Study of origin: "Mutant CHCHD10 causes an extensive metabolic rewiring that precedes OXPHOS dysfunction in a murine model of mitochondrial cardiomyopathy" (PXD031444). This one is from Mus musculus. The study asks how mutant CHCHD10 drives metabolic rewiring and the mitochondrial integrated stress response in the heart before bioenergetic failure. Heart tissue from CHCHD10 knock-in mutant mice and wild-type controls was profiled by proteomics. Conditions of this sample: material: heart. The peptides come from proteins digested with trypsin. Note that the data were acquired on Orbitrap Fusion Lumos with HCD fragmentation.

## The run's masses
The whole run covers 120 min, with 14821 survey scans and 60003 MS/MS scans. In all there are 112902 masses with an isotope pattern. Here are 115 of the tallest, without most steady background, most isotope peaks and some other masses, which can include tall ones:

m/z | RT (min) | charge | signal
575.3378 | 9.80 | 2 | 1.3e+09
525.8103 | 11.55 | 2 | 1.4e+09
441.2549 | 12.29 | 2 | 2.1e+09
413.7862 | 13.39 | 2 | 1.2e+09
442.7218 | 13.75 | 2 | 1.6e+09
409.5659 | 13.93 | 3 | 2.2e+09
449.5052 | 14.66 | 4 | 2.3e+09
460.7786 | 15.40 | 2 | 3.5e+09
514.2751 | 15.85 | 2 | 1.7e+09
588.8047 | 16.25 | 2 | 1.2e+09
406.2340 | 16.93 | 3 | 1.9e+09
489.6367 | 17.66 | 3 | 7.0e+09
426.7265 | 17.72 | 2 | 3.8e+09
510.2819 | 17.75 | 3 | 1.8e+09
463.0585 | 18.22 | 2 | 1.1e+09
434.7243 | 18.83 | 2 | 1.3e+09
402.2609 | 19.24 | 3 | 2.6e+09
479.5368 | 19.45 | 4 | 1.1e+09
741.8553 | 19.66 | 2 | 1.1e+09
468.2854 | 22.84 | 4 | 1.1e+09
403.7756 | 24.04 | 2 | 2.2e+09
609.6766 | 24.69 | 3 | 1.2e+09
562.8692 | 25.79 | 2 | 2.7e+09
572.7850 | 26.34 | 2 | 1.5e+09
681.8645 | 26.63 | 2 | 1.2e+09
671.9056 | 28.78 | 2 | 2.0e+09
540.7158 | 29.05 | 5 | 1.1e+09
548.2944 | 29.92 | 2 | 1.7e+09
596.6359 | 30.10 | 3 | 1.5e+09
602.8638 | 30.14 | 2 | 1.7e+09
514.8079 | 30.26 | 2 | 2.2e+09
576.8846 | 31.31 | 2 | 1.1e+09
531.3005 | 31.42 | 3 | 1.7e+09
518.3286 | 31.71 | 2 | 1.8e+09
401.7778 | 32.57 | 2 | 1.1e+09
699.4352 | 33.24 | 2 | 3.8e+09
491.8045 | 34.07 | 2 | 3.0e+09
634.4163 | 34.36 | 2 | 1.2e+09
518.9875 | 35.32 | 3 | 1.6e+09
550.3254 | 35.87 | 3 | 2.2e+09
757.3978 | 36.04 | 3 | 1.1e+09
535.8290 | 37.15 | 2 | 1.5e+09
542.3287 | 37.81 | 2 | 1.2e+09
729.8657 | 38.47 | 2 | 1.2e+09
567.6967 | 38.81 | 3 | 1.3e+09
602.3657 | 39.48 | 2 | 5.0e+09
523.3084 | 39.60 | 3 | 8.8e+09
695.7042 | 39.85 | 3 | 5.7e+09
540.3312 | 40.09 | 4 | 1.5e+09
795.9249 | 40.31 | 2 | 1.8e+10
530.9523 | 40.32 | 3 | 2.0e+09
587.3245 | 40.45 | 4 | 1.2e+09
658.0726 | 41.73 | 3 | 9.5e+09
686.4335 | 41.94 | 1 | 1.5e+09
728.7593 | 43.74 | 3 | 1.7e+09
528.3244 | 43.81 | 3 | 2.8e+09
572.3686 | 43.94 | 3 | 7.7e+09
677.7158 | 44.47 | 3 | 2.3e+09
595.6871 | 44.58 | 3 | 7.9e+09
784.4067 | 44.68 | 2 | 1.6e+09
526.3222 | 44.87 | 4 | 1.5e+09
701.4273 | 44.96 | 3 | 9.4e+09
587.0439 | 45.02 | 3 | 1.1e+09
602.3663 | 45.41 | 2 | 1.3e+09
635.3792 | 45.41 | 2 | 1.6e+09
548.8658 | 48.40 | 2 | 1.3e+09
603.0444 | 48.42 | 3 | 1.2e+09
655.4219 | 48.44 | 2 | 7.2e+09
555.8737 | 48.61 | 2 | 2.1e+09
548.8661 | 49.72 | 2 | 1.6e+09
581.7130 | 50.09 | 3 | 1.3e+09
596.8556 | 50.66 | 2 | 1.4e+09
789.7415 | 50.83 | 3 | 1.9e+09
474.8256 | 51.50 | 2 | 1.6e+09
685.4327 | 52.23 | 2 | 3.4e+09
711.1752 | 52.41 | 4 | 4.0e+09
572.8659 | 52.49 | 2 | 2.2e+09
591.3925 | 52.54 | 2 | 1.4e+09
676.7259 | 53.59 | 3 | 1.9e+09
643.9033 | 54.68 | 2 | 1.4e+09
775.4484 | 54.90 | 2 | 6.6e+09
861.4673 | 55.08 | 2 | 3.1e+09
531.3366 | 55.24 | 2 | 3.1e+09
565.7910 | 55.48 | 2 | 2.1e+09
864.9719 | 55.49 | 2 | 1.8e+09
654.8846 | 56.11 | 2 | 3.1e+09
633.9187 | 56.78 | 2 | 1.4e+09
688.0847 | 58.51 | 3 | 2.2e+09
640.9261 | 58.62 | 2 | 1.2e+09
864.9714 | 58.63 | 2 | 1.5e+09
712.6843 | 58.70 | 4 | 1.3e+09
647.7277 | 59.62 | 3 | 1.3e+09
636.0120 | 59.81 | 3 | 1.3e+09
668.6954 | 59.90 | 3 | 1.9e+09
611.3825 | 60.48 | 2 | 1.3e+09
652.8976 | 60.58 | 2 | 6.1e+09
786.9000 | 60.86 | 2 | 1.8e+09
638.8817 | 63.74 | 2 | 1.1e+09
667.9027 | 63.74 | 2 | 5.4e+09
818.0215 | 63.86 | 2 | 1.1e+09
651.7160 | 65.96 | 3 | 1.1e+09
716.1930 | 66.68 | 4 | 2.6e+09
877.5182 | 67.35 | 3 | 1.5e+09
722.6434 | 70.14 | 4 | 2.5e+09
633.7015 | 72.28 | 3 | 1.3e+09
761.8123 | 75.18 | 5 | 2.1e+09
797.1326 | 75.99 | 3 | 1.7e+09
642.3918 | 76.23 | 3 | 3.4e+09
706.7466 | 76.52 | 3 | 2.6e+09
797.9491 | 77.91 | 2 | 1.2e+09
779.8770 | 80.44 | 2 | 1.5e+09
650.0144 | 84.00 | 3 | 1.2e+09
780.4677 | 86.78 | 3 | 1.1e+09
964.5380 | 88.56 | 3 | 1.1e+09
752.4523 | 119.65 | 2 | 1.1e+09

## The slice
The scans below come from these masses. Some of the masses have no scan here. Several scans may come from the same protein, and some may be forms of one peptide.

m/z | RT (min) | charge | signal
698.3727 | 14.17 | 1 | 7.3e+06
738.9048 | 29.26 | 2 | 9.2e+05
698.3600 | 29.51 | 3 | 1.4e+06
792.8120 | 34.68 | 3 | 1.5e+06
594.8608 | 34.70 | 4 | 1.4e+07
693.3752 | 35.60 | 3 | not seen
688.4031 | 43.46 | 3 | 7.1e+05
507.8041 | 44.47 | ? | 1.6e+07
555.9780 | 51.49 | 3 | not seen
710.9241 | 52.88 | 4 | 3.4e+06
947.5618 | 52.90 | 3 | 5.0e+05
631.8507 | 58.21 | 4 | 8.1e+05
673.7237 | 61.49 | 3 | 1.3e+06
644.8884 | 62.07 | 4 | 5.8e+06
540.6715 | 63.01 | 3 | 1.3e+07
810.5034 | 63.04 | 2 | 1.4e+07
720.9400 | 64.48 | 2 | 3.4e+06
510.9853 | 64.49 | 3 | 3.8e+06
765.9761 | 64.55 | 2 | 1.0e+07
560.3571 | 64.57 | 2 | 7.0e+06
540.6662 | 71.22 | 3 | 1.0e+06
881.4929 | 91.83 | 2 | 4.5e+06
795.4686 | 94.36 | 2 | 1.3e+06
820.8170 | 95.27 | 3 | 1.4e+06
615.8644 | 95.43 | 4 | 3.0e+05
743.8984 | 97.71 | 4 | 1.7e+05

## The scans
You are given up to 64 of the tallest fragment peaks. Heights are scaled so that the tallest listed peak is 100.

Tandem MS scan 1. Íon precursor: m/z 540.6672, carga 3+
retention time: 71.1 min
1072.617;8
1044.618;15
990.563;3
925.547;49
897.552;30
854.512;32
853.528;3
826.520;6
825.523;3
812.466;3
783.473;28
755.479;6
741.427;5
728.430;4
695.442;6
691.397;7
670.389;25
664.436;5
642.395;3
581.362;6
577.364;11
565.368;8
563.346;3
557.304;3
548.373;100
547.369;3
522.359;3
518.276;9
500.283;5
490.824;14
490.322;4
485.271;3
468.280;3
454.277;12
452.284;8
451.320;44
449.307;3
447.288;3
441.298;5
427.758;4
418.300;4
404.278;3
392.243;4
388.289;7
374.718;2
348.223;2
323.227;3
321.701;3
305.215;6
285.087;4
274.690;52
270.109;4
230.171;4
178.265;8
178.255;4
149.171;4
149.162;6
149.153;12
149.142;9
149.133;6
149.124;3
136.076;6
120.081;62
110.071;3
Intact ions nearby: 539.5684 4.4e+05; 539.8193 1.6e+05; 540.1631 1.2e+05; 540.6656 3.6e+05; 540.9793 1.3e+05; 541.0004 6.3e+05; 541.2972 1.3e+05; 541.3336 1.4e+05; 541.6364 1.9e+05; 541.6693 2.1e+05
Peptide: TRIEGLLAAFPK(+304.21) (prob. 99%)
Source protein: Coatomer subunit delta (Arcn1, Q5XJY5)
Fragment annotation: immonium F 120.081, y2++ 274.690, whole tag 305.215, y3++ 348.223, b7++ 392.243, b8++ 427.758, y1+ 451.320, b4+ 500.283, y2+ 548.373, b5+ 557.304, a6+ 642.395, b6+ 670.389, y3+ 695.442, a7+ 755.479, b7+ 783.473, a8+ 826.520, b8+ 854.512, a9+ 897.552, b9+ 925.547, a10+ 1044.618, b10+ 1072.617

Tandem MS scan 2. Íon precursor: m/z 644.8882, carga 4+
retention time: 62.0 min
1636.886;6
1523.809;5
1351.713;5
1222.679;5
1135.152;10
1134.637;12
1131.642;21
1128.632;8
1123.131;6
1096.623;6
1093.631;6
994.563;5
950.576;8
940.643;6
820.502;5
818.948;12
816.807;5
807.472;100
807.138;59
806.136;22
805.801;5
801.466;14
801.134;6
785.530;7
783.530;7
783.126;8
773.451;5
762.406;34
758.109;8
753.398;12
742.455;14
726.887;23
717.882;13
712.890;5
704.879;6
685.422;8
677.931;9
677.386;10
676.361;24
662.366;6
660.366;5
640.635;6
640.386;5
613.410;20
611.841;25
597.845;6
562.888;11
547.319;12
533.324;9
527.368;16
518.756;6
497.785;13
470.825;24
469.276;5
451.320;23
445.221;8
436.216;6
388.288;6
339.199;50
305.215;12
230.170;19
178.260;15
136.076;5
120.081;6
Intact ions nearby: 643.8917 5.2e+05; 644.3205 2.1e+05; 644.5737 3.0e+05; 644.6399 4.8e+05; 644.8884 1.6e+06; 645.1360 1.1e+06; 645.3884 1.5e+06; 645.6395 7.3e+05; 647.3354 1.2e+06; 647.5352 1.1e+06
Peptide: (+304.21)-RTDIFGVEETAIGK(+304.21)K(+304.21) (prob. 99%)
Source protein: Splicing factor 3A subunit 1 (Sf3a1, Q8K4Z5)
Fragment annotation: immonium F 120.081, whole tag 305.215, b3++ 339.199, y1+ 451.320, b5++ 469.276, y3++ 470.825, b6++ 497.785, y4++ 527.368, b7++ 547.319, y5++ 562.888, b8++ 611.841, y6++ 613.410, p-H2O++++ 640.386, p-NH3++++ 640.635, b3-NH3+ 660.366, b9++ 676.361, b3+ 677.386, y7++ 677.931, b10-H2O++ 717.882, b10++ 726.887, y8++ 742.455, b11-H2O++ 753.398, b11++ 762.406, b4-NH3+ 773.451, b12++ 818.948, y10++ 820.502, y3+ 940.643, y12++ 950.576, b6+ 994.563, b7+ 1093.631, b8+ 1222.679, b9+ 1351.713, b11+ 1523.809, b12+ 1636.886

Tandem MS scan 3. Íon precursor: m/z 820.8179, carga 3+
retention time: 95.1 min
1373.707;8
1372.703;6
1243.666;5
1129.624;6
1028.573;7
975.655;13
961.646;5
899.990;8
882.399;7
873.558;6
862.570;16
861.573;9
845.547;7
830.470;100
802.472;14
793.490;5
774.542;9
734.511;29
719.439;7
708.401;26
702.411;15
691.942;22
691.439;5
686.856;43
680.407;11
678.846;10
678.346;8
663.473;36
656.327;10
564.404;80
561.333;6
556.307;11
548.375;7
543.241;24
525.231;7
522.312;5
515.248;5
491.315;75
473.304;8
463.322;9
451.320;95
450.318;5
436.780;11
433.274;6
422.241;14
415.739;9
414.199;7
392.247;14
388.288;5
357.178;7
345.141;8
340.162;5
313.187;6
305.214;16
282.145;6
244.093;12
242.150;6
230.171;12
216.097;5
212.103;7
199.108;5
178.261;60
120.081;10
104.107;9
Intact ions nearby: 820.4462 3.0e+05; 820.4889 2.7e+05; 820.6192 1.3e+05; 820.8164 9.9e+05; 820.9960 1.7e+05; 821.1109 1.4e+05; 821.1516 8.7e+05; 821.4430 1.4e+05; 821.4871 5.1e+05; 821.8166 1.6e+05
Peptide: (+304.21)-SVPNQPTTNEILQAVLK(+304.21) (prob. 99%)
Source protein: Proteasome adapter and scaffold protein ECM29 (Ecpas, Q6PDI5)
Fragment annotation: internal-PT 199.108, internal-PN 212.103, internal-TN 216.097, internal-LQ 242.150, internal-NE 244.093, whole tag 305.214, internal-LQA 313.187, internal-PNQ 340.162, internal-TNE 345.141, internal-NEI 357.178, b1+ 392.247, internal-PTTN 414.199, y1+ 451.320, a2+ 463.322, b2-H2O+ 473.304, b2+ 491.315, internal-PTTNE 543.241, y2+ 564.404, internal-PTTNEI 656.327, y3+ 663.473, b4+ 702.411, y4+ 734.511, a5+ 802.472, b5+ 830.470, y5-NH3+ 845.547, y5+ 862.570, y6+ 975.655, b7+ 1028.573, b8+ 1129.624, b9+ 1243.666, b10+ 1372.703, b10+ isotope 1373.707

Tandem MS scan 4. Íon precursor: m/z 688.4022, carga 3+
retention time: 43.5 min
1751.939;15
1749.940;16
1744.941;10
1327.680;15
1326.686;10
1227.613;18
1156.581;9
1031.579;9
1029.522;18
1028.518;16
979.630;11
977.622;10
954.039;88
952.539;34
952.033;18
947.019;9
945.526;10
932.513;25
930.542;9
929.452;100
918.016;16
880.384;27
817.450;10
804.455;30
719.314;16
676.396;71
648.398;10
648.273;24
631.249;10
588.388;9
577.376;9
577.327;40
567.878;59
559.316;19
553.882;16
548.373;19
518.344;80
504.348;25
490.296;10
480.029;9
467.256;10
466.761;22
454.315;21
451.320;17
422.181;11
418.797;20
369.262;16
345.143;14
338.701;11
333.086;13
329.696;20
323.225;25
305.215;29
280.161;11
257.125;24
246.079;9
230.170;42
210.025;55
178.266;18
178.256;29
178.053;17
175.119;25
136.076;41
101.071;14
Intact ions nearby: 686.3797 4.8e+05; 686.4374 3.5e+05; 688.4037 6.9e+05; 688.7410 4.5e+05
Peptide: (+304.21)-K(+304.21)VAQVPLAPEC(+57.02)SR (prob. 99%)
Source protein: Glypican-1 (Gpc1, Q9QZF2)
Fragment annotation: immonium Q 101.071, y1+ 175.119, whole tag 305.215, b1++ 369.262, b2++ 418.797, y3+ 422.181, b3++ 454.315, b4++ 518.344, b5++ 567.878, y5-NH3+ 631.249, y5+ 648.273, y6+ 719.314, y8+ 929.452, y9+ 1028.518, y9+ isotope 1029.522, y10+ 1156.581, y11+ 1227.613, y12+ 1326.686, y12+ isotope 1327.680

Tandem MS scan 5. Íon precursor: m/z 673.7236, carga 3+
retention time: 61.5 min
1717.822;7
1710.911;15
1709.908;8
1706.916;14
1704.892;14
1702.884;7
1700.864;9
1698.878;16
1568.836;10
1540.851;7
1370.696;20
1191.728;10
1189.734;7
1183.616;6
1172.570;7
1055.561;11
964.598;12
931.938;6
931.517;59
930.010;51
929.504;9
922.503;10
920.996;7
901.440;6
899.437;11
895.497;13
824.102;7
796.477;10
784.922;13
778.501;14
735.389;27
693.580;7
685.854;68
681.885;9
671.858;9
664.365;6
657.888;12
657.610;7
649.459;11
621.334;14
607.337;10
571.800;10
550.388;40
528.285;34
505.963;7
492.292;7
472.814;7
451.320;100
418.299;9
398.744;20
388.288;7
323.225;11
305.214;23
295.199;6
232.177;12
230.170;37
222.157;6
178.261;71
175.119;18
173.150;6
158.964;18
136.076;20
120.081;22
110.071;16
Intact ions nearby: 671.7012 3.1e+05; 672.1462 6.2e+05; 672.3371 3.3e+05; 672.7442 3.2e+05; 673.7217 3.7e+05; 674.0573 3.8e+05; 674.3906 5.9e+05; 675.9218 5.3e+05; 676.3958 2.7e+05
Peptide: (+304.21)-FRGFQDSVEVVK(+304.21) (prob. 99%)
Source protein: Keratinocyte-associated transmembrane protein 2 (Kct2, Q8K201) (or a close relative)
Fragment annotation: immonium F 120.081, whole tag 305.214, y1+ 451.320, b6++ 528.285, y2+ 550.388, b7++ 571.800, b8++ 621.334, y3+ 649.459, b9++ 685.854, b10++ 735.389, y4+ 778.501, b11++ 784.922, y6+ 964.598, b6+ 1055.561, b9+ 1370.696, a11+ 1540.851, b11+ 1568.836

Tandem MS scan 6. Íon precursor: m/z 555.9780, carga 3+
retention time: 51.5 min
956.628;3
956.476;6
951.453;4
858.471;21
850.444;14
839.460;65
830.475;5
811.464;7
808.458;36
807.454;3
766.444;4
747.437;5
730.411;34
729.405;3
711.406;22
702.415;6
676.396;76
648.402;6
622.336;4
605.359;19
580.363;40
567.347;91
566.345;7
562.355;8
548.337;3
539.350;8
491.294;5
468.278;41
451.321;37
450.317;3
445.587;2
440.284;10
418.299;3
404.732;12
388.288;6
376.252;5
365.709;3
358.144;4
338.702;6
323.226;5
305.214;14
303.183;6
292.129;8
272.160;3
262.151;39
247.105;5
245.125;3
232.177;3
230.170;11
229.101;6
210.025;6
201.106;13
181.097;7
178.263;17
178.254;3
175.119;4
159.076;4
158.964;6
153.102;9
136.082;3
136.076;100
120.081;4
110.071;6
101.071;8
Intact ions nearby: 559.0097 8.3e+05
Peptide: (+304.21)-YVYQPMEK(+304.21) (prob. 99%)
Source protein: Coatomer subunit delta (Arcn1, Q5XJY5)
Fragment annotation: immonium Q 101.071, immonium Y 136.076, internal-PM-CO 201.106, internal-PM 229.101, internal-YQ 292.129, whole tag 305.214, internal-PME 358.144, y4++ 404.732, a1+ 440.284, y1+ 451.321, b1+ 468.278, a2+ 539.350, y2-H2O+ 562.355, b2+ 567.347, y2+ 580.363, a3+ 702.415, y3+ 711.406, b3+ 730.411, y4+ 808.458, a4+ 830.475, b4+ 858.471

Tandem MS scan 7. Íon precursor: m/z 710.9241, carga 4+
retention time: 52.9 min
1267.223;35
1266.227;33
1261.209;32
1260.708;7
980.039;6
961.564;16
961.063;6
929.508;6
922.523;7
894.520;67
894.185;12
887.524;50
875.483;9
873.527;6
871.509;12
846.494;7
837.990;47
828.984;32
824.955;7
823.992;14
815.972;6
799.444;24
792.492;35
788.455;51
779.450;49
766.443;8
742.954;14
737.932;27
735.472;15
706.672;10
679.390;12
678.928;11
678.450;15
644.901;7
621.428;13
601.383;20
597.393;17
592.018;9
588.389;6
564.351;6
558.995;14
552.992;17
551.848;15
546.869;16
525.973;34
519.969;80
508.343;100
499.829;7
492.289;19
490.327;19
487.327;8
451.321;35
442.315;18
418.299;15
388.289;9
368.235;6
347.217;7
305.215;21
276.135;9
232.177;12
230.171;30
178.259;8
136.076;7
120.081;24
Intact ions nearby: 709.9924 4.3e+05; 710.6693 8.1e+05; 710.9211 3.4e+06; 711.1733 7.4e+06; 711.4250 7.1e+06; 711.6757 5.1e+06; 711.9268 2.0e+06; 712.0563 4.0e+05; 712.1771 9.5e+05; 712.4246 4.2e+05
Peptide: (+304.21)-VK(+304.21)HEVSGETVVFQGGGLGK(+304.21) (prob. 90%)
Source protein: Proteasome adapter and scaffold protein ECM29 (Ecpas, Q6PDI5)
Fragment annotation: immonium F 120.081, internal-FQ 276.135, whole tag 305.215, y5++ 368.235, y1+ 451.321, b3++ 487.327, b8+++ 492.289, y2+ 508.343, b9+++ 525.973, b4++ 551.848, b10+++ 558.995, b11+++ 592.018, b5++ 601.383, y3+ 621.428, b6++ 644.901, y4+ 678.450, y5+ 735.472, b8++ 737.932, b9-H2O++ 779.450, b9++ 788.455, y6+ 792.492, b10-H2O++ 828.984, b10++ 837.990, b11++ 887.524, b12++ 961.063

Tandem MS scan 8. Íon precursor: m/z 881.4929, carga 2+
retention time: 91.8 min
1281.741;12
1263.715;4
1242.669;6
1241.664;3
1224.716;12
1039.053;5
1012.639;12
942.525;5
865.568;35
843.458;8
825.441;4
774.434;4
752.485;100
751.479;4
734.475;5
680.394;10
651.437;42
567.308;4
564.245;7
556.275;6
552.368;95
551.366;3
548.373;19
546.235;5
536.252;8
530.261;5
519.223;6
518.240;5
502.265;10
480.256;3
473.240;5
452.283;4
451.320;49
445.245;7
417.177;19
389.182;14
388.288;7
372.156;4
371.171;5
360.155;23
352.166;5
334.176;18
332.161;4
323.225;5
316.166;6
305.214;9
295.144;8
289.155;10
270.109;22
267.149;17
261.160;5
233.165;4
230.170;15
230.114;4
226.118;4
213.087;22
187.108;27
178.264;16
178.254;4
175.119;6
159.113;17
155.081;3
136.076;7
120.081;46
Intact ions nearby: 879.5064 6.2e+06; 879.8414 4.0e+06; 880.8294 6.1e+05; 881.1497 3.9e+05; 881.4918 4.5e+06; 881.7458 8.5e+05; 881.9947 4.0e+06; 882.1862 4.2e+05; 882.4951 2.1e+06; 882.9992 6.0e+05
Peptide: SVFFGPDFITVTK(+304.21) (prob. 99%)
Source protein: NFU1 iron-sulfur cluster scaffold homolog, mitochondrial (Nfu1, Q9QZ23)
Fragment annotation: immonium F 120.081, internal-GP 155.081, a2+ 159.113, b2+ 187.108, internal-PD 213.087, internal-FI-CO 233.165, internal-FI 261.160, internal-FF-CO 267.149, internal-GPD 270.109, internal-FF 295.144, whole tag 305.214, b3-H2O+ 316.166, b3+ 334.176, internal-FFG 352.166, internal-PDF 360.155, internal-FGPD 417.177, y1+ 451.320, internal-PDFI 473.240, y2+ 552.368, y3+ 651.437, y4-H2O+ 734.475, y4+ 752.485, y5+ 865.568, y6+ 1012.639, y8+ 1224.716, y9+ 1281.741

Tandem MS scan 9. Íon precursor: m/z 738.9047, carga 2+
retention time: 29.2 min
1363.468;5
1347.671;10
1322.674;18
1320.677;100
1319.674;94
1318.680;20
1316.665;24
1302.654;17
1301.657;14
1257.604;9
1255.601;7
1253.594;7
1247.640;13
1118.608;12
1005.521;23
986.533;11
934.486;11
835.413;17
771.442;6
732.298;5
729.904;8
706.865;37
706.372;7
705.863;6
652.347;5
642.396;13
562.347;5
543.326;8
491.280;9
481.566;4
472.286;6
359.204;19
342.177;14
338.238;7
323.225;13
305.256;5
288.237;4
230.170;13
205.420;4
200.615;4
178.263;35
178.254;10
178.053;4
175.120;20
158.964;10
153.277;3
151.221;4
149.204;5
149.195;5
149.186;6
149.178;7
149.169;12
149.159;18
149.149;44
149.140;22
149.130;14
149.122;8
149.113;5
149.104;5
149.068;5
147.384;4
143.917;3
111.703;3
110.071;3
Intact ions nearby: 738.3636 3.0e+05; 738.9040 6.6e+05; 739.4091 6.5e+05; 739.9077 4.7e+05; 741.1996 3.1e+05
Peptide: (+304.21)-GESQEVALPSR (prob. 99%)
Source protein: AHNAK nucleoprotein 2 (Ahnak2, A0A7N9VR94)
Fragment annotation: y1+ 175.120, y3-NH3+ 342.177, y3+ 359.204, y4+ 472.286, b2+ 491.280, y5+ 543.326, y6+ 642.396, b4+ 706.372, p-H2O++ 729.904, y7+ 771.442, b5+ 835.413, b6+ 934.486, y9+ 986.533, b7+ 1005.521, b8+ 1118.608

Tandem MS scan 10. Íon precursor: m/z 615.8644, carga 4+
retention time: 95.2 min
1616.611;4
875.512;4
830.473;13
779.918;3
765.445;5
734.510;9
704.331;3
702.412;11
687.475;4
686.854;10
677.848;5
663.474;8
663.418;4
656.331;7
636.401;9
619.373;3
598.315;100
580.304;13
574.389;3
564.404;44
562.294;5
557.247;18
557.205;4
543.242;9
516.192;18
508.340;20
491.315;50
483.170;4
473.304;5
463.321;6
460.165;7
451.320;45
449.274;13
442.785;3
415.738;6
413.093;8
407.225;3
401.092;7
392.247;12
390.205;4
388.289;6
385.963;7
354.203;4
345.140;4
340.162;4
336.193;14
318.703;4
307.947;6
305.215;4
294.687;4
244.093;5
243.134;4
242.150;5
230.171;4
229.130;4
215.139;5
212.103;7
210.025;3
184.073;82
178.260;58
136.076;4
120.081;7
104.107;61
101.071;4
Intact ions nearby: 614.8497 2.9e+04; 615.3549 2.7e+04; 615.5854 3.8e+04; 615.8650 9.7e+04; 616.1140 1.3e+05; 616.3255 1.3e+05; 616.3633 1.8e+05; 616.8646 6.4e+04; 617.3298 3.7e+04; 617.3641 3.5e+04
Same neutral mass as scan 3, in a different charge state and at about the same time. Shared peaks include scan 3's b1+, b2+, b4+, b5+, y1+, y2+, y3+ and y4+.
Peptide: (+304.21)-SVPNQPTTNEILQAVLK(+304.21) (prob. 99%)
Source protein: Proteasome adapter and scaffold protein ECM29 (Ecpas, Q6PDI5)
Fragment annotation: immonium Q 101.071, whole tag 305.215, internal-PNQ 340.162, internal-TNE 345.140, b1+ 392.247, y1+ 451.320, a2+ 463.321, b2-H2O+ 473.304, b2+ 491.315, internal-PTTNE 543.242, y2+ 564.404, y3+ 663.474, b4+ 702.412, y4+ 734.510, b5+ 830.473

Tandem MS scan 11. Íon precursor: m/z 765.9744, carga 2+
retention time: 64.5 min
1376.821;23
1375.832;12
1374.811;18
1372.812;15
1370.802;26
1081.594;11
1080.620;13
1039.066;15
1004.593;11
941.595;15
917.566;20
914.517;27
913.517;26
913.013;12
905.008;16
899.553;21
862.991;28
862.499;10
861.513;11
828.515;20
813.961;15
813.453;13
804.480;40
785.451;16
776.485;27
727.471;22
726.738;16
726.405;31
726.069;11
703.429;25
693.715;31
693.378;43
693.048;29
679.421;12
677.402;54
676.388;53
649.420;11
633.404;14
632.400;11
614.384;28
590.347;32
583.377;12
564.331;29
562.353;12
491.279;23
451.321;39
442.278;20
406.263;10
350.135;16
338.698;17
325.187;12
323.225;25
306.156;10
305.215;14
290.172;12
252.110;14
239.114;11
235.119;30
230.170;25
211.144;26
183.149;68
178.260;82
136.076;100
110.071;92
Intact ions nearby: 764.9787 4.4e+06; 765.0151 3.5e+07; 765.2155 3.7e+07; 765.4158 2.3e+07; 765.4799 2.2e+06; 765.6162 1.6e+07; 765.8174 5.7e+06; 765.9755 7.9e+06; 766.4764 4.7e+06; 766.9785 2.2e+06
Peptide: (+304.21)-GEVLTLYK(+304.21) (prob. 99%)
Source protein: Electron transfer flavoprotein regulatory factor 1 (Etfrf1, Q91V16)
Fragment annotation: immonium Y 136.076, whole tag 305.215, y1+ 451.321, b2+ 491.279, a3+ 562.353, b3+ 590.347, y2+ 614.384, b4+ 703.429, y3+ 727.471, a5+ 776.485, b5+ 804.480, y4+ 828.515, b6-H2O+ 899.553, b6+ 917.566, y5+ 941.595, b7+ 1080.620

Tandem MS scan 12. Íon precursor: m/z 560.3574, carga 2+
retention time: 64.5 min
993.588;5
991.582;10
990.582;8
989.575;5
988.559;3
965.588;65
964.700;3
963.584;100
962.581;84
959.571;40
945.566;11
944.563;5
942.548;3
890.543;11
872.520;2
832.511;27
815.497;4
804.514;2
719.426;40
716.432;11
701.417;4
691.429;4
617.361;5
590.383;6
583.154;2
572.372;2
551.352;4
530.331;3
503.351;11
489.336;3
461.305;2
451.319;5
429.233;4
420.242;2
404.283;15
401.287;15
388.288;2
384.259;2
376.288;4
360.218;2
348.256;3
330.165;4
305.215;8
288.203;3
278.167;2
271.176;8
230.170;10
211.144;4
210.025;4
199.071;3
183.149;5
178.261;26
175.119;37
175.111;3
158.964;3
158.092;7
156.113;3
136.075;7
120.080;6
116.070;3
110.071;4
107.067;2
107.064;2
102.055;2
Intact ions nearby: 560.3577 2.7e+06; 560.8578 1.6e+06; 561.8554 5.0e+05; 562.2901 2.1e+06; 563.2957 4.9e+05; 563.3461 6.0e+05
Peptide: (+304.21)-VVSELLR (prob. 99%)
Source protein: Dihydroxyacetone phosphate acyltransferase (Gnpat, P98192)
Fragment annotation: immonium E 102.055, y1-NH3+ 158.092, y1+ 175.119, y2-NH3+ 271.176, y2+ 288.203, whole tag 305.215, internal-SEL 330.165, a1+ 376.288, y3-NH3+ 384.259, y3+ 401.287, b1+ 404.283, internal-VSEL 429.233, b2+ 503.351, y4+ 530.331, p-H2O++ 551.352, b3-H2O+ 572.372, b3+ 590.383, y5+ 617.361, a4+ 691.429, b4-H2O+ 701.417, y6+ 716.432, b4+ 719.426, a5+ 804.514, b5+ 832.511

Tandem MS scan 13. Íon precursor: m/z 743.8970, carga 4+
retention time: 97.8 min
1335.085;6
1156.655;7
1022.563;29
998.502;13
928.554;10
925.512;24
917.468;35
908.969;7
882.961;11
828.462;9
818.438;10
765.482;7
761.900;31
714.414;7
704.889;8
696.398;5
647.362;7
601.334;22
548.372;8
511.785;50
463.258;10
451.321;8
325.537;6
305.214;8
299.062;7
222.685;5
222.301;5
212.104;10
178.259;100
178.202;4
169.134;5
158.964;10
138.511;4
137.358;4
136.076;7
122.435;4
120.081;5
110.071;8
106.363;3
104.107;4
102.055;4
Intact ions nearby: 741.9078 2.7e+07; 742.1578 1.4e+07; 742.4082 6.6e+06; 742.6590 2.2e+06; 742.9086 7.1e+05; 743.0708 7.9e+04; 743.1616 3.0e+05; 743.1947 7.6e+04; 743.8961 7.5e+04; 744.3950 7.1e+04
Peptide: (+304.21)-LSFLYLDHNDLESVPPNLPESLR (prob. 99%)
Source protein: Mimecan (Ogn, Q62000)
Fragment annotation: immonium E 102.055, immonium H 110.071, immonium F 120.081, immonium Y 136.076, internal-PN 212.104, whole tag 305.214, y8++ 463.258, y9++ 511.785, y5+ 601.334, b8++ 647.362, y6-H2O+ 696.398, y6+ 714.414, b10++ 761.900, b4+ 765.482, b11++ 818.438, y7+ 828.462, b12++ 882.961, y16++ 908.969, b13-H2O++ 917.468, y8+ 925.512, b5+ 928.554, y9+ 1022.563, b7+ 1156.655

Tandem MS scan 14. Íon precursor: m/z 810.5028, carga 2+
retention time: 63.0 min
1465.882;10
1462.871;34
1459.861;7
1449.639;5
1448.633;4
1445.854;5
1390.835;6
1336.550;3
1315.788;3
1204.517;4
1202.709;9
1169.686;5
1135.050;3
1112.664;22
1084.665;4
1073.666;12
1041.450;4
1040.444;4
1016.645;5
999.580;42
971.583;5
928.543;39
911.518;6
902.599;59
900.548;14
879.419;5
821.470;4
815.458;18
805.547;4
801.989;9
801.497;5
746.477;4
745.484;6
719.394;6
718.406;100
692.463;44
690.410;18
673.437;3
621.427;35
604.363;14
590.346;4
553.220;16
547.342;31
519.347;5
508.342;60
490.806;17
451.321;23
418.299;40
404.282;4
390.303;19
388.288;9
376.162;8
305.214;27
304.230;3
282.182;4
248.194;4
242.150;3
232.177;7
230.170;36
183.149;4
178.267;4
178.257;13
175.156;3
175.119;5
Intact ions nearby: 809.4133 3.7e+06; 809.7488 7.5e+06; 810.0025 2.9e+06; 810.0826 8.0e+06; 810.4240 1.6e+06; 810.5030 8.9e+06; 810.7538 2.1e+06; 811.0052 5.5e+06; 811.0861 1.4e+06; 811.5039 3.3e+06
Peptide: (+304.21)-LEGNPIALGK(+304.21) (prob. 99%)
Source protein: Mimecan (Ogn, Q62000)
Fragment annotation: internal-ALG 242.150, internal-PIA 282.182, whole tag 305.214, a1+ 390.303, b1+ 418.299, y1+ 451.321, y2+ 508.342, a2+ 519.347, b2+ 547.342, b3+ 604.363, y3+ 621.427, a4+ 690.410, y4+ 692.463, b4+ 718.406, p-H2O++ 801.497, p-NH3++ 801.989, y5+ 805.547, b5+ 815.458, a6+ 900.548, y6+ 902.599, b6-NH3+ 911.518, b6+ 928.543, a7+ 971.583, b7+ 999.580, y7+ 1016.645, y8+ 1073.666, a8+ 1084.665, b8+ 1112.664, b9+ 1169.686, y9+ 1202.709

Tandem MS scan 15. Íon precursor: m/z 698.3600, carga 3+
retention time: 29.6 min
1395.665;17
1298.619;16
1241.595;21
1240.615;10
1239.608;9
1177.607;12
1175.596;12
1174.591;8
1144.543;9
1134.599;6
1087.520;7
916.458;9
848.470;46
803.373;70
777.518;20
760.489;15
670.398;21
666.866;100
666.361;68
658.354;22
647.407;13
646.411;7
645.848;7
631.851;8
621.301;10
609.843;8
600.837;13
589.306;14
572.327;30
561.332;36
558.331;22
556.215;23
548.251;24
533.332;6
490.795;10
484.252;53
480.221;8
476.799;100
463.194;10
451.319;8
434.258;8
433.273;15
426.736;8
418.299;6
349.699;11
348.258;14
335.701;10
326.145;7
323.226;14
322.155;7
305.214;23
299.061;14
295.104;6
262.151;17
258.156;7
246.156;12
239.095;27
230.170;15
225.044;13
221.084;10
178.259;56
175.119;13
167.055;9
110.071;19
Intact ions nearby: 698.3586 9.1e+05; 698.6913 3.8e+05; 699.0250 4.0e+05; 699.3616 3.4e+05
Peptide: (+304.21)-QQHPGPGGNIPAEMEAR (prob. 99%)
Source protein: AHNAK nucleoprotein 2 (Ahnak2, A0A7N9VR94)
Fragment annotation: immonium H 110.071, y1+ 175.119, y2+ 246.156, whole tag 305.214, internal-PGGN 326.145, b3++ 349.699, b5++ 426.736, b1+ 433.273, internal-PGPGGN 480.221, a2+ 533.332, b2+ 561.332, b9++ 589.306, y12++ 621.301, b10++ 645.848, a3+ 670.398, y7+ 803.373, y8+ 916.458, y10+ 1087.520, y11+ 1144.543, b9+ 1177.607, y12+ 1241.595, y13+ 1298.619, y14+ 1395.665

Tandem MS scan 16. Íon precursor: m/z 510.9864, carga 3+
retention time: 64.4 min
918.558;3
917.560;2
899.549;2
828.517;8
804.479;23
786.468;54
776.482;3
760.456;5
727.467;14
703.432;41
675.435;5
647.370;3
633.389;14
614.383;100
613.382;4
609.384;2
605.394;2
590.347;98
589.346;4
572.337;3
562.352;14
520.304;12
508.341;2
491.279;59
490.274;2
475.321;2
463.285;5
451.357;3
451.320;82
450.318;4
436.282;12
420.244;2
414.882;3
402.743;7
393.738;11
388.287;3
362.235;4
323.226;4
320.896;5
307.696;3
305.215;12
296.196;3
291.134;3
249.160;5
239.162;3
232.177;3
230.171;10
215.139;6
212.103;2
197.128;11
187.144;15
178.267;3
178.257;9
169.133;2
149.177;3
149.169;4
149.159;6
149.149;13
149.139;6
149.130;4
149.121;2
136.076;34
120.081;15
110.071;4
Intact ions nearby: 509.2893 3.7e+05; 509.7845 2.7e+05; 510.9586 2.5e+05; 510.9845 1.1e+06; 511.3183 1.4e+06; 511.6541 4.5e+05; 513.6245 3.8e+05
The same neutral mass as scan 11, at another charge and at about the same time. The peaks in common include that scan's b3+, b4+, b5+, b6+, y1+, y2+, y3+ and y4+.
Peptide: (+304.21)-GEVLTLYK(+304.21) (prob. 99%)
Source protein: Electron transfer flavoprotein regulatory factor 1 (Etfrf1, Q91V16)
Fragment annotation: immonium Y 136.076, internal-LT-CO 187.144, internal-LT-H2O 197.128, internal-LT 215.139, whole tag 305.215, y2++ 307.696, b1+ 362.235, y1+ 451.320, a2+ 463.285, b2+ 491.279, a3+ 562.352, b3-H2O+ 572.337, b3+ 590.347, y2+ 614.383, a4+ 675.435, b4+ 703.432, y3+ 727.467, a5+ 776.482, b5-H2O+ 786.468, b5+ 804.479, y4+ 828.517, b6-H2O+ 899.549, b6+ 917.560, b6+ isotope 918.558

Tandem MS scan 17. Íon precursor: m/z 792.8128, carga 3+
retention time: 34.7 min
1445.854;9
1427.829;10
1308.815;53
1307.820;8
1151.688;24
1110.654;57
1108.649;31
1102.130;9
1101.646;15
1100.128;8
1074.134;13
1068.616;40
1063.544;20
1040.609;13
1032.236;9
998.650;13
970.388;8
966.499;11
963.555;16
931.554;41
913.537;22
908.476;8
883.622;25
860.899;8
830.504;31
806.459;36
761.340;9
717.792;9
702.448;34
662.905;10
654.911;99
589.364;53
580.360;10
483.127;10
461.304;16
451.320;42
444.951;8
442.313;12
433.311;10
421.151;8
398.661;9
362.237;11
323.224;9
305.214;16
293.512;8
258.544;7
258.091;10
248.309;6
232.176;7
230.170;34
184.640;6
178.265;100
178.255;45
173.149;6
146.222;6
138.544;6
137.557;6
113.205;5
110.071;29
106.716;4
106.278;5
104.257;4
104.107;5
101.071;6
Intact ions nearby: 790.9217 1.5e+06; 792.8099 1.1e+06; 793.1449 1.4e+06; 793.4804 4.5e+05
Peptide: (+304.21)-GVQLQTHPNVDK(+304.21)K(+304.21) (prob. 99%)
Source protein: Coatomer subunit delta (Arcn1, Q5XJY5)
Fragment annotation: immonium Q 101.071, immonium H 110.071, whole tag 305.214, b1+ 362.237, a2+ 433.311, y2++ 442.313, y1+ 451.320, b2+ 461.304, b3+ 589.364, y6++ 654.911, b4+ 702.448, b5+ 830.504, y2+ 883.622, b6-H2O+ 913.537, b6+ 931.554, b12++ 963.555, y3+ 998.650, b7+ 1068.616, y6+ 1308.815

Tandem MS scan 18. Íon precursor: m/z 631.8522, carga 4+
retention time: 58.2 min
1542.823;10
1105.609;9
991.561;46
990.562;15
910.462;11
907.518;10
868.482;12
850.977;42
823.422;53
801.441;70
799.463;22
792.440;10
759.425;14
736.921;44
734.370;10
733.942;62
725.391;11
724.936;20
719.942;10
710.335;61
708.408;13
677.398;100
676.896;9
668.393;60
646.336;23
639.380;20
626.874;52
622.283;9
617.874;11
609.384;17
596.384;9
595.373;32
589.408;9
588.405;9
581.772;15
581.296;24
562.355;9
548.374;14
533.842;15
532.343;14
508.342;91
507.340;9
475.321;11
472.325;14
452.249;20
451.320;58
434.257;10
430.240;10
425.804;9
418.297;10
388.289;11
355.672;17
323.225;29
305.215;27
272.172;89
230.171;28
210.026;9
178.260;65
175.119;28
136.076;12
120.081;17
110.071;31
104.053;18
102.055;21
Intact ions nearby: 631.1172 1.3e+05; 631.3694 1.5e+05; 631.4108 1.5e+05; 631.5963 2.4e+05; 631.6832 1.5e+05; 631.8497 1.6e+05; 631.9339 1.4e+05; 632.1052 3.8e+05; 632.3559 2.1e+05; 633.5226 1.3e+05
Peptide: (+304.21)-LK(+304.21)SEGETIMSSNMGK(+304.21) (prob. 99%)
Source protein: Coatomer subunit delta (Arcn1, Q5XJY5)
Fragment annotation: immonium E 102.055, immonium M 104.053, whole tag 305.215, b1+ 418.297, b2++ 425.804, y1+ 451.320, y2+ 508.342, b4++ 533.842, b5++ 562.355, b6-H2O++ 617.874, b6++ 626.874, y3+ 639.380, b7-H2O++ 668.393, b7++ 677.398, b8-H2O++ 724.936, b8++ 733.942, b9++ 799.463, y5-NH3+ 823.422, y6-NH3+ 910.462

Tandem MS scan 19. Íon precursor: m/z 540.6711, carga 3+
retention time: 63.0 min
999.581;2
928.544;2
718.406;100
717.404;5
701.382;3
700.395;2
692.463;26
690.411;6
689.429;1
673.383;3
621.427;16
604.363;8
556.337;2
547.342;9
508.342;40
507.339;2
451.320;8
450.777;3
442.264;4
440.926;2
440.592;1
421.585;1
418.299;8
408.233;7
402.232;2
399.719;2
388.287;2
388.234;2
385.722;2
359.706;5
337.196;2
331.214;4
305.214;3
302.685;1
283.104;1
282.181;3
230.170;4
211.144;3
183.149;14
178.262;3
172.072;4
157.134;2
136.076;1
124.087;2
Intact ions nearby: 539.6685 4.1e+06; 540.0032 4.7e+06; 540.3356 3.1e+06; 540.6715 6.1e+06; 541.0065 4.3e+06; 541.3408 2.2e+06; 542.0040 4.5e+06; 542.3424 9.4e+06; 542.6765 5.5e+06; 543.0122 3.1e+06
The same neutral mass as scan 14, at another charge and at about the same time. The peaks in common include that scan's b3+, b4+, b6+, b7+, y1+, y2+, y3+ and y4+.
Peptide: (+304.21)-LEGNPIALGK(+304.21) (prob. 99%)
Source protein: Mimecan (Ogn, Q62000)
Fragment annotation: internal-GN 172.072, internal-PI-CO 183.149, internal-PI 211.144, internal-PIA 282.181, whole tag 305.214, b1+ 418.299, y1+ 451.320, y2+ 508.342, b2+ 547.342, b3+ 604.363, y3+ 621.427, a4+ 690.411, y4+ 692.463, b4-H2O+ 700.395, b4-NH3+ 701.382, b4+ 718.406, b6+ 928.544, b7+ 999.581

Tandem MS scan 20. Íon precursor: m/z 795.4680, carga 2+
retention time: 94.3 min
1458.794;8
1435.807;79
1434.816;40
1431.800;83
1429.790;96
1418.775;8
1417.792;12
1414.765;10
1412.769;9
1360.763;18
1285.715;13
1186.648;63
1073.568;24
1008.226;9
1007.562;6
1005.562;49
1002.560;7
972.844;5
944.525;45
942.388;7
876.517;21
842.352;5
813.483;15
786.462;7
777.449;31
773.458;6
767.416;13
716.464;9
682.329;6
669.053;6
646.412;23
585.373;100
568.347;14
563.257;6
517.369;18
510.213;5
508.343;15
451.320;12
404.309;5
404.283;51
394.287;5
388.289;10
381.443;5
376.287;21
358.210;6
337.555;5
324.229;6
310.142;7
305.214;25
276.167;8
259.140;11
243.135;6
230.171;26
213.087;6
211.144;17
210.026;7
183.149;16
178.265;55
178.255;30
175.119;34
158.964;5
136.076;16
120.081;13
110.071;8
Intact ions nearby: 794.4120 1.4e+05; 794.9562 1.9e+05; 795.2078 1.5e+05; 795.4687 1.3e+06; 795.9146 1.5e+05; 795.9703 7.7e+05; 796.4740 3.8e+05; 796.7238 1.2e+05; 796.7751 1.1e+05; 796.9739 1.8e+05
Peptide: (+304.21)-VLEMVEPLVTR (prob. 99%)
Source protein: Apolipoprotein C-IV (Apoc4, Q61268)
Fragment annotation: y1+ 175.119, internal-PL-CO 183.149, internal-PL 211.144, internal-LE 243.135, y2-NH3+ 259.140, y2+ 276.167, whole tag 305.214, y3-NH3+ 358.210, a1+ 376.287, b1+ 404.283, b2+ 517.369, y5-NH3+ 568.347, y5+ 585.373, b3+ 646.412, b4+ 777.449, p-H2O++ 786.462, y7+ 813.483, b5+ 876.517, y8+ 944.525, b6+ 1005.562, y9+ 1073.568, y10+ 1186.648

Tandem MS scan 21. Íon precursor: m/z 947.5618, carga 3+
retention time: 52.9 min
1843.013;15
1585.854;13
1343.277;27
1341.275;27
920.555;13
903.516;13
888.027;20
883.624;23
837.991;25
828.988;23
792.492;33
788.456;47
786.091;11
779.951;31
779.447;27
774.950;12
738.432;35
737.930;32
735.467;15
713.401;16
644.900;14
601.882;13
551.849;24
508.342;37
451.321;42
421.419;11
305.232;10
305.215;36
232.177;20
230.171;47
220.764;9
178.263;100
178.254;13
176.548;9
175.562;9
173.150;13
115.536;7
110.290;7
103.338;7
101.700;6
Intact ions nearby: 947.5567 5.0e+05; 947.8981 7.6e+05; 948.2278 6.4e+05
The same neutral mass as scan 7, at another charge and at about the same time. The peaks in common include that scan's b6++, b8++, b9++, b10++, y1+, y2+, y5+ and y6+.
Peptide: (+304.21)-VK(+304.21)HEVSGETVVFQGGGLGK(+304.21) (prob. 90%)
Source protein: Proteasome adapter and scaffold protein ECM29 (Ecpas, Q6PDI5)
Fragment annotation: whole tag 305.215, y1+ 451.321, y2+ 508.342, b4++ 551.849, b6++ 644.900, y5+ 735.467, b8++ 737.930, b8++ isotope 738.432, b9-H2O++ 779.447, b9-H2O++ isotope 779.951, b9++ 788.456, y6+ 792.492, b10-H2O++ 828.988, b10++ 837.991, y7+ 920.555

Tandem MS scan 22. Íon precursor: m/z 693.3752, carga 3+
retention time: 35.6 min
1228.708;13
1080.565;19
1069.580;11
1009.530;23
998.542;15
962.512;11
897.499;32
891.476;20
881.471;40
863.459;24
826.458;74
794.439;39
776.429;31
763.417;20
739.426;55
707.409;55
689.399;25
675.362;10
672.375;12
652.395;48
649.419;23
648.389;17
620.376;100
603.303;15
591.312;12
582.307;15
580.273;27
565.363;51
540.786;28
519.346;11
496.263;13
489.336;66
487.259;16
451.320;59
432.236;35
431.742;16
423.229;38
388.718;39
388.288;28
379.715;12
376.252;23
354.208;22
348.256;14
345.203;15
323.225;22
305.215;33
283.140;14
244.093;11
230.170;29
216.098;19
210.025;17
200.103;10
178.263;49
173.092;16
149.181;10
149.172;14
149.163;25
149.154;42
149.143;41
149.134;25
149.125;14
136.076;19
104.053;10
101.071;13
Peptide: (+304.21)-ALMSSSQATASSSNK(+304.21) (prob. 99%)
Source protein: Proteasome adapter and scaffold protein ECM29 (Ecpas, Q6PDI5)
Fragment annotation: immonium Q 101.071, immonium M 104.053, internal-AT 173.092, internal-QA 200.103, internal-SQ 216.098, whole tag 305.215, a1+ 348.256, b1+ 376.252, y1+ 451.320, b2+ 489.336, y2+ 565.363, b3+ 620.376, y3+ 652.395, b4-H2O+ 689.399, b4+ 707.409, y4+ 739.426, b5-H2O+ 776.429, b5+ 794.439, y5+ 826.458, b6-H2O+ 863.459, b6+ 881.471, y6+ 897.499, y7+ 998.542, b7+ 1009.530, y8+ 1069.580, b8+ 1080.565

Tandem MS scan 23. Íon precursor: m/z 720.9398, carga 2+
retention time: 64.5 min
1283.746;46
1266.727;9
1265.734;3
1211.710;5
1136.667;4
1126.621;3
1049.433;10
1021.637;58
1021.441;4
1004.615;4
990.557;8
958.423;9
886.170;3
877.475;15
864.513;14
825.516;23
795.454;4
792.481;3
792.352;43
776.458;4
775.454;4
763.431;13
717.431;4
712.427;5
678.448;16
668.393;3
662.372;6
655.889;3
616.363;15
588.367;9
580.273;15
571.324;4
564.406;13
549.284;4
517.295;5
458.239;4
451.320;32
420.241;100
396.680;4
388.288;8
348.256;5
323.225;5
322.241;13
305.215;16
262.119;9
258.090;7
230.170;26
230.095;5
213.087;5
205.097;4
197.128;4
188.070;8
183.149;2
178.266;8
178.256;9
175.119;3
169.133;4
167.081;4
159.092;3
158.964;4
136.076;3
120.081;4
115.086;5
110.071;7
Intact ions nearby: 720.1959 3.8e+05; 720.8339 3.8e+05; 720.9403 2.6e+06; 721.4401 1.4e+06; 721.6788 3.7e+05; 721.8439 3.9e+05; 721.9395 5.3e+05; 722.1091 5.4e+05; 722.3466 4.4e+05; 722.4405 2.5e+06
Peptide: (+304.21)-DPVFNLK(+304.21) (prob. 99%)
Source protein: Peroxisomal acyl-coenzyme A oxidase 2 (Acox2, Q9QXD1)
Fragment annotation: immonium F 120.081, internal-PV-CO 169.133, internal-PV 197.128, internal-FN 262.119, whole tag 305.215, b1+ 420.241, y1+ 451.320, internal-PVFN 458.239, b2+ 517.295, y2+ 564.406, internal-PVFNL 571.324, a3+ 588.367, b3+ 616.363, y3+ 678.448, p-NH3++ 712.427, b4+ 763.431, y4+ 825.516, b5+ 877.475, b6+ 990.557, y6-NH3+ 1004.615, y6+ 1021.637

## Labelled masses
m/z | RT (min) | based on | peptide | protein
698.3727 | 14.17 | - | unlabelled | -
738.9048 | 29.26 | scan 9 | (+304.21)-GESQEVALPSR | Ahnak2
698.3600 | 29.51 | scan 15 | (+304.21)-QQHPGPGGNIPAEMEAR | Ahnak2
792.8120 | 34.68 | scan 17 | (+304.21)-GVQLQTHPNVDK(+304.21)K(+304.21) | Arcn1
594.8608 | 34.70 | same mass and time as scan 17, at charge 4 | (+304.21)-GVQLQTHPNVDK(+304.21)K(+304.21) | Arcn1
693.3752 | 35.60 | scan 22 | (+304.21)-ALMSSSQATASSSNK(+304.21) | Ecpas
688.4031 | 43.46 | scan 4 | (+304.21)-K(+304.21)VAQVPLAPEC(+57.02)SR | Gpc1
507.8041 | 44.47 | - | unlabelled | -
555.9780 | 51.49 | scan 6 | (+304.21)-YVYQPMEK(+304.21) | Arcn1
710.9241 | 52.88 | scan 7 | (+304.21)-VK(+304.21)HEVSGETVVFQGGGLGK(+304.21) | Ecpas
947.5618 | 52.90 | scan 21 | (+304.21)-VK(+304.21)HEVSGETVVFQGGGLGK(+304.21) | Ecpas
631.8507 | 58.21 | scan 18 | (+304.21)-LK(+304.21)SEGETIMSSNMGK(+304.21) | Arcn1
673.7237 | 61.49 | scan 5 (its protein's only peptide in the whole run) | (+304.21)-FRGFQDSVEVVK(+304.21) | Kct2 (or a close relative) (rests on one peptide)
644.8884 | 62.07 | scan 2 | (+304.21)-RTDIFGVEETAIGK(+304.21)K(+304.21) | Sf3a1
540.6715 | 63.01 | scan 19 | (+304.21)-LEGNPIALGK(+304.21) | Ogn
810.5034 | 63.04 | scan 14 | (+304.21)-LEGNPIALGK(+304.21) | Ogn
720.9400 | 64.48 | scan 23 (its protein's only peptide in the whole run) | (+304.21)-DPVFNLK(+304.21) | Acox2 (rests on one peptide)
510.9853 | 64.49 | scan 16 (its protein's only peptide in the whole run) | (+304.21)-GEVLTLYK(+304.21) | Etfrf1 (rests on one peptide)
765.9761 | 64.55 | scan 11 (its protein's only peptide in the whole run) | (+304.21)-GEVLTLYK(+304.21) | Etfrf1 (rests on one peptide)
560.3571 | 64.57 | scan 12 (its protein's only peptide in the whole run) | (+304.21)-VVSELLR | Gnpat (rests on one peptide)
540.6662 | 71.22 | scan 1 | TRIEGLLAAFPK(+304.21) | Arcn1
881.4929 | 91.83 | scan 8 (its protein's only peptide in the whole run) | SVFFGPDFITVTK(+304.21) | Nfu1 (rests on one peptide)
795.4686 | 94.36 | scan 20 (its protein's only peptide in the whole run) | (+304.21)-VLEMVEPLVTR | Apoc4 (rests on one peptide)
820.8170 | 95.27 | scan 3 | (+304.21)-SVPNQPTTNEILQAVLK(+304.21) | Ecpas
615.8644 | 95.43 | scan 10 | (+304.21)-SVPNQPTTNEILQAVLK(+304.21) | Ecpas
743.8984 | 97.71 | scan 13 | (+304.21)-LSFLYLDHNDLESVPPNLPESLR | Ogn

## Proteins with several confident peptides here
- Scans 1, 6, 17 and 18: 4 peptides of Coatomer subunit delta (Arcn1, Q5XJY5). These scans cover residues 27-38, 56-63, 242-256 and 324-336 of its 511 residues.
- Scans 3, 7, 10, 21 and 22: 3 peptides of Proteasome adapter and scaffold protein ECM29 (Ecpas, Q6PDI5). These scans cover residues 627-641, 1033-1051 and 1601-1617 of its 1840 residues.
- Scans 9 and 15: 2 peptides of AHNAK nucleoprotein 2 (Ahnak2, A0A7N9VR94). These scans cover residues 3058-3074 and 3200-3210 of its 3501 residues.
- Scans 13, 14 and 19: 2 peptides of Mimecan (Ogn, Q62000). These scans cover residues 215-237 and 272-281 of its 298 residues.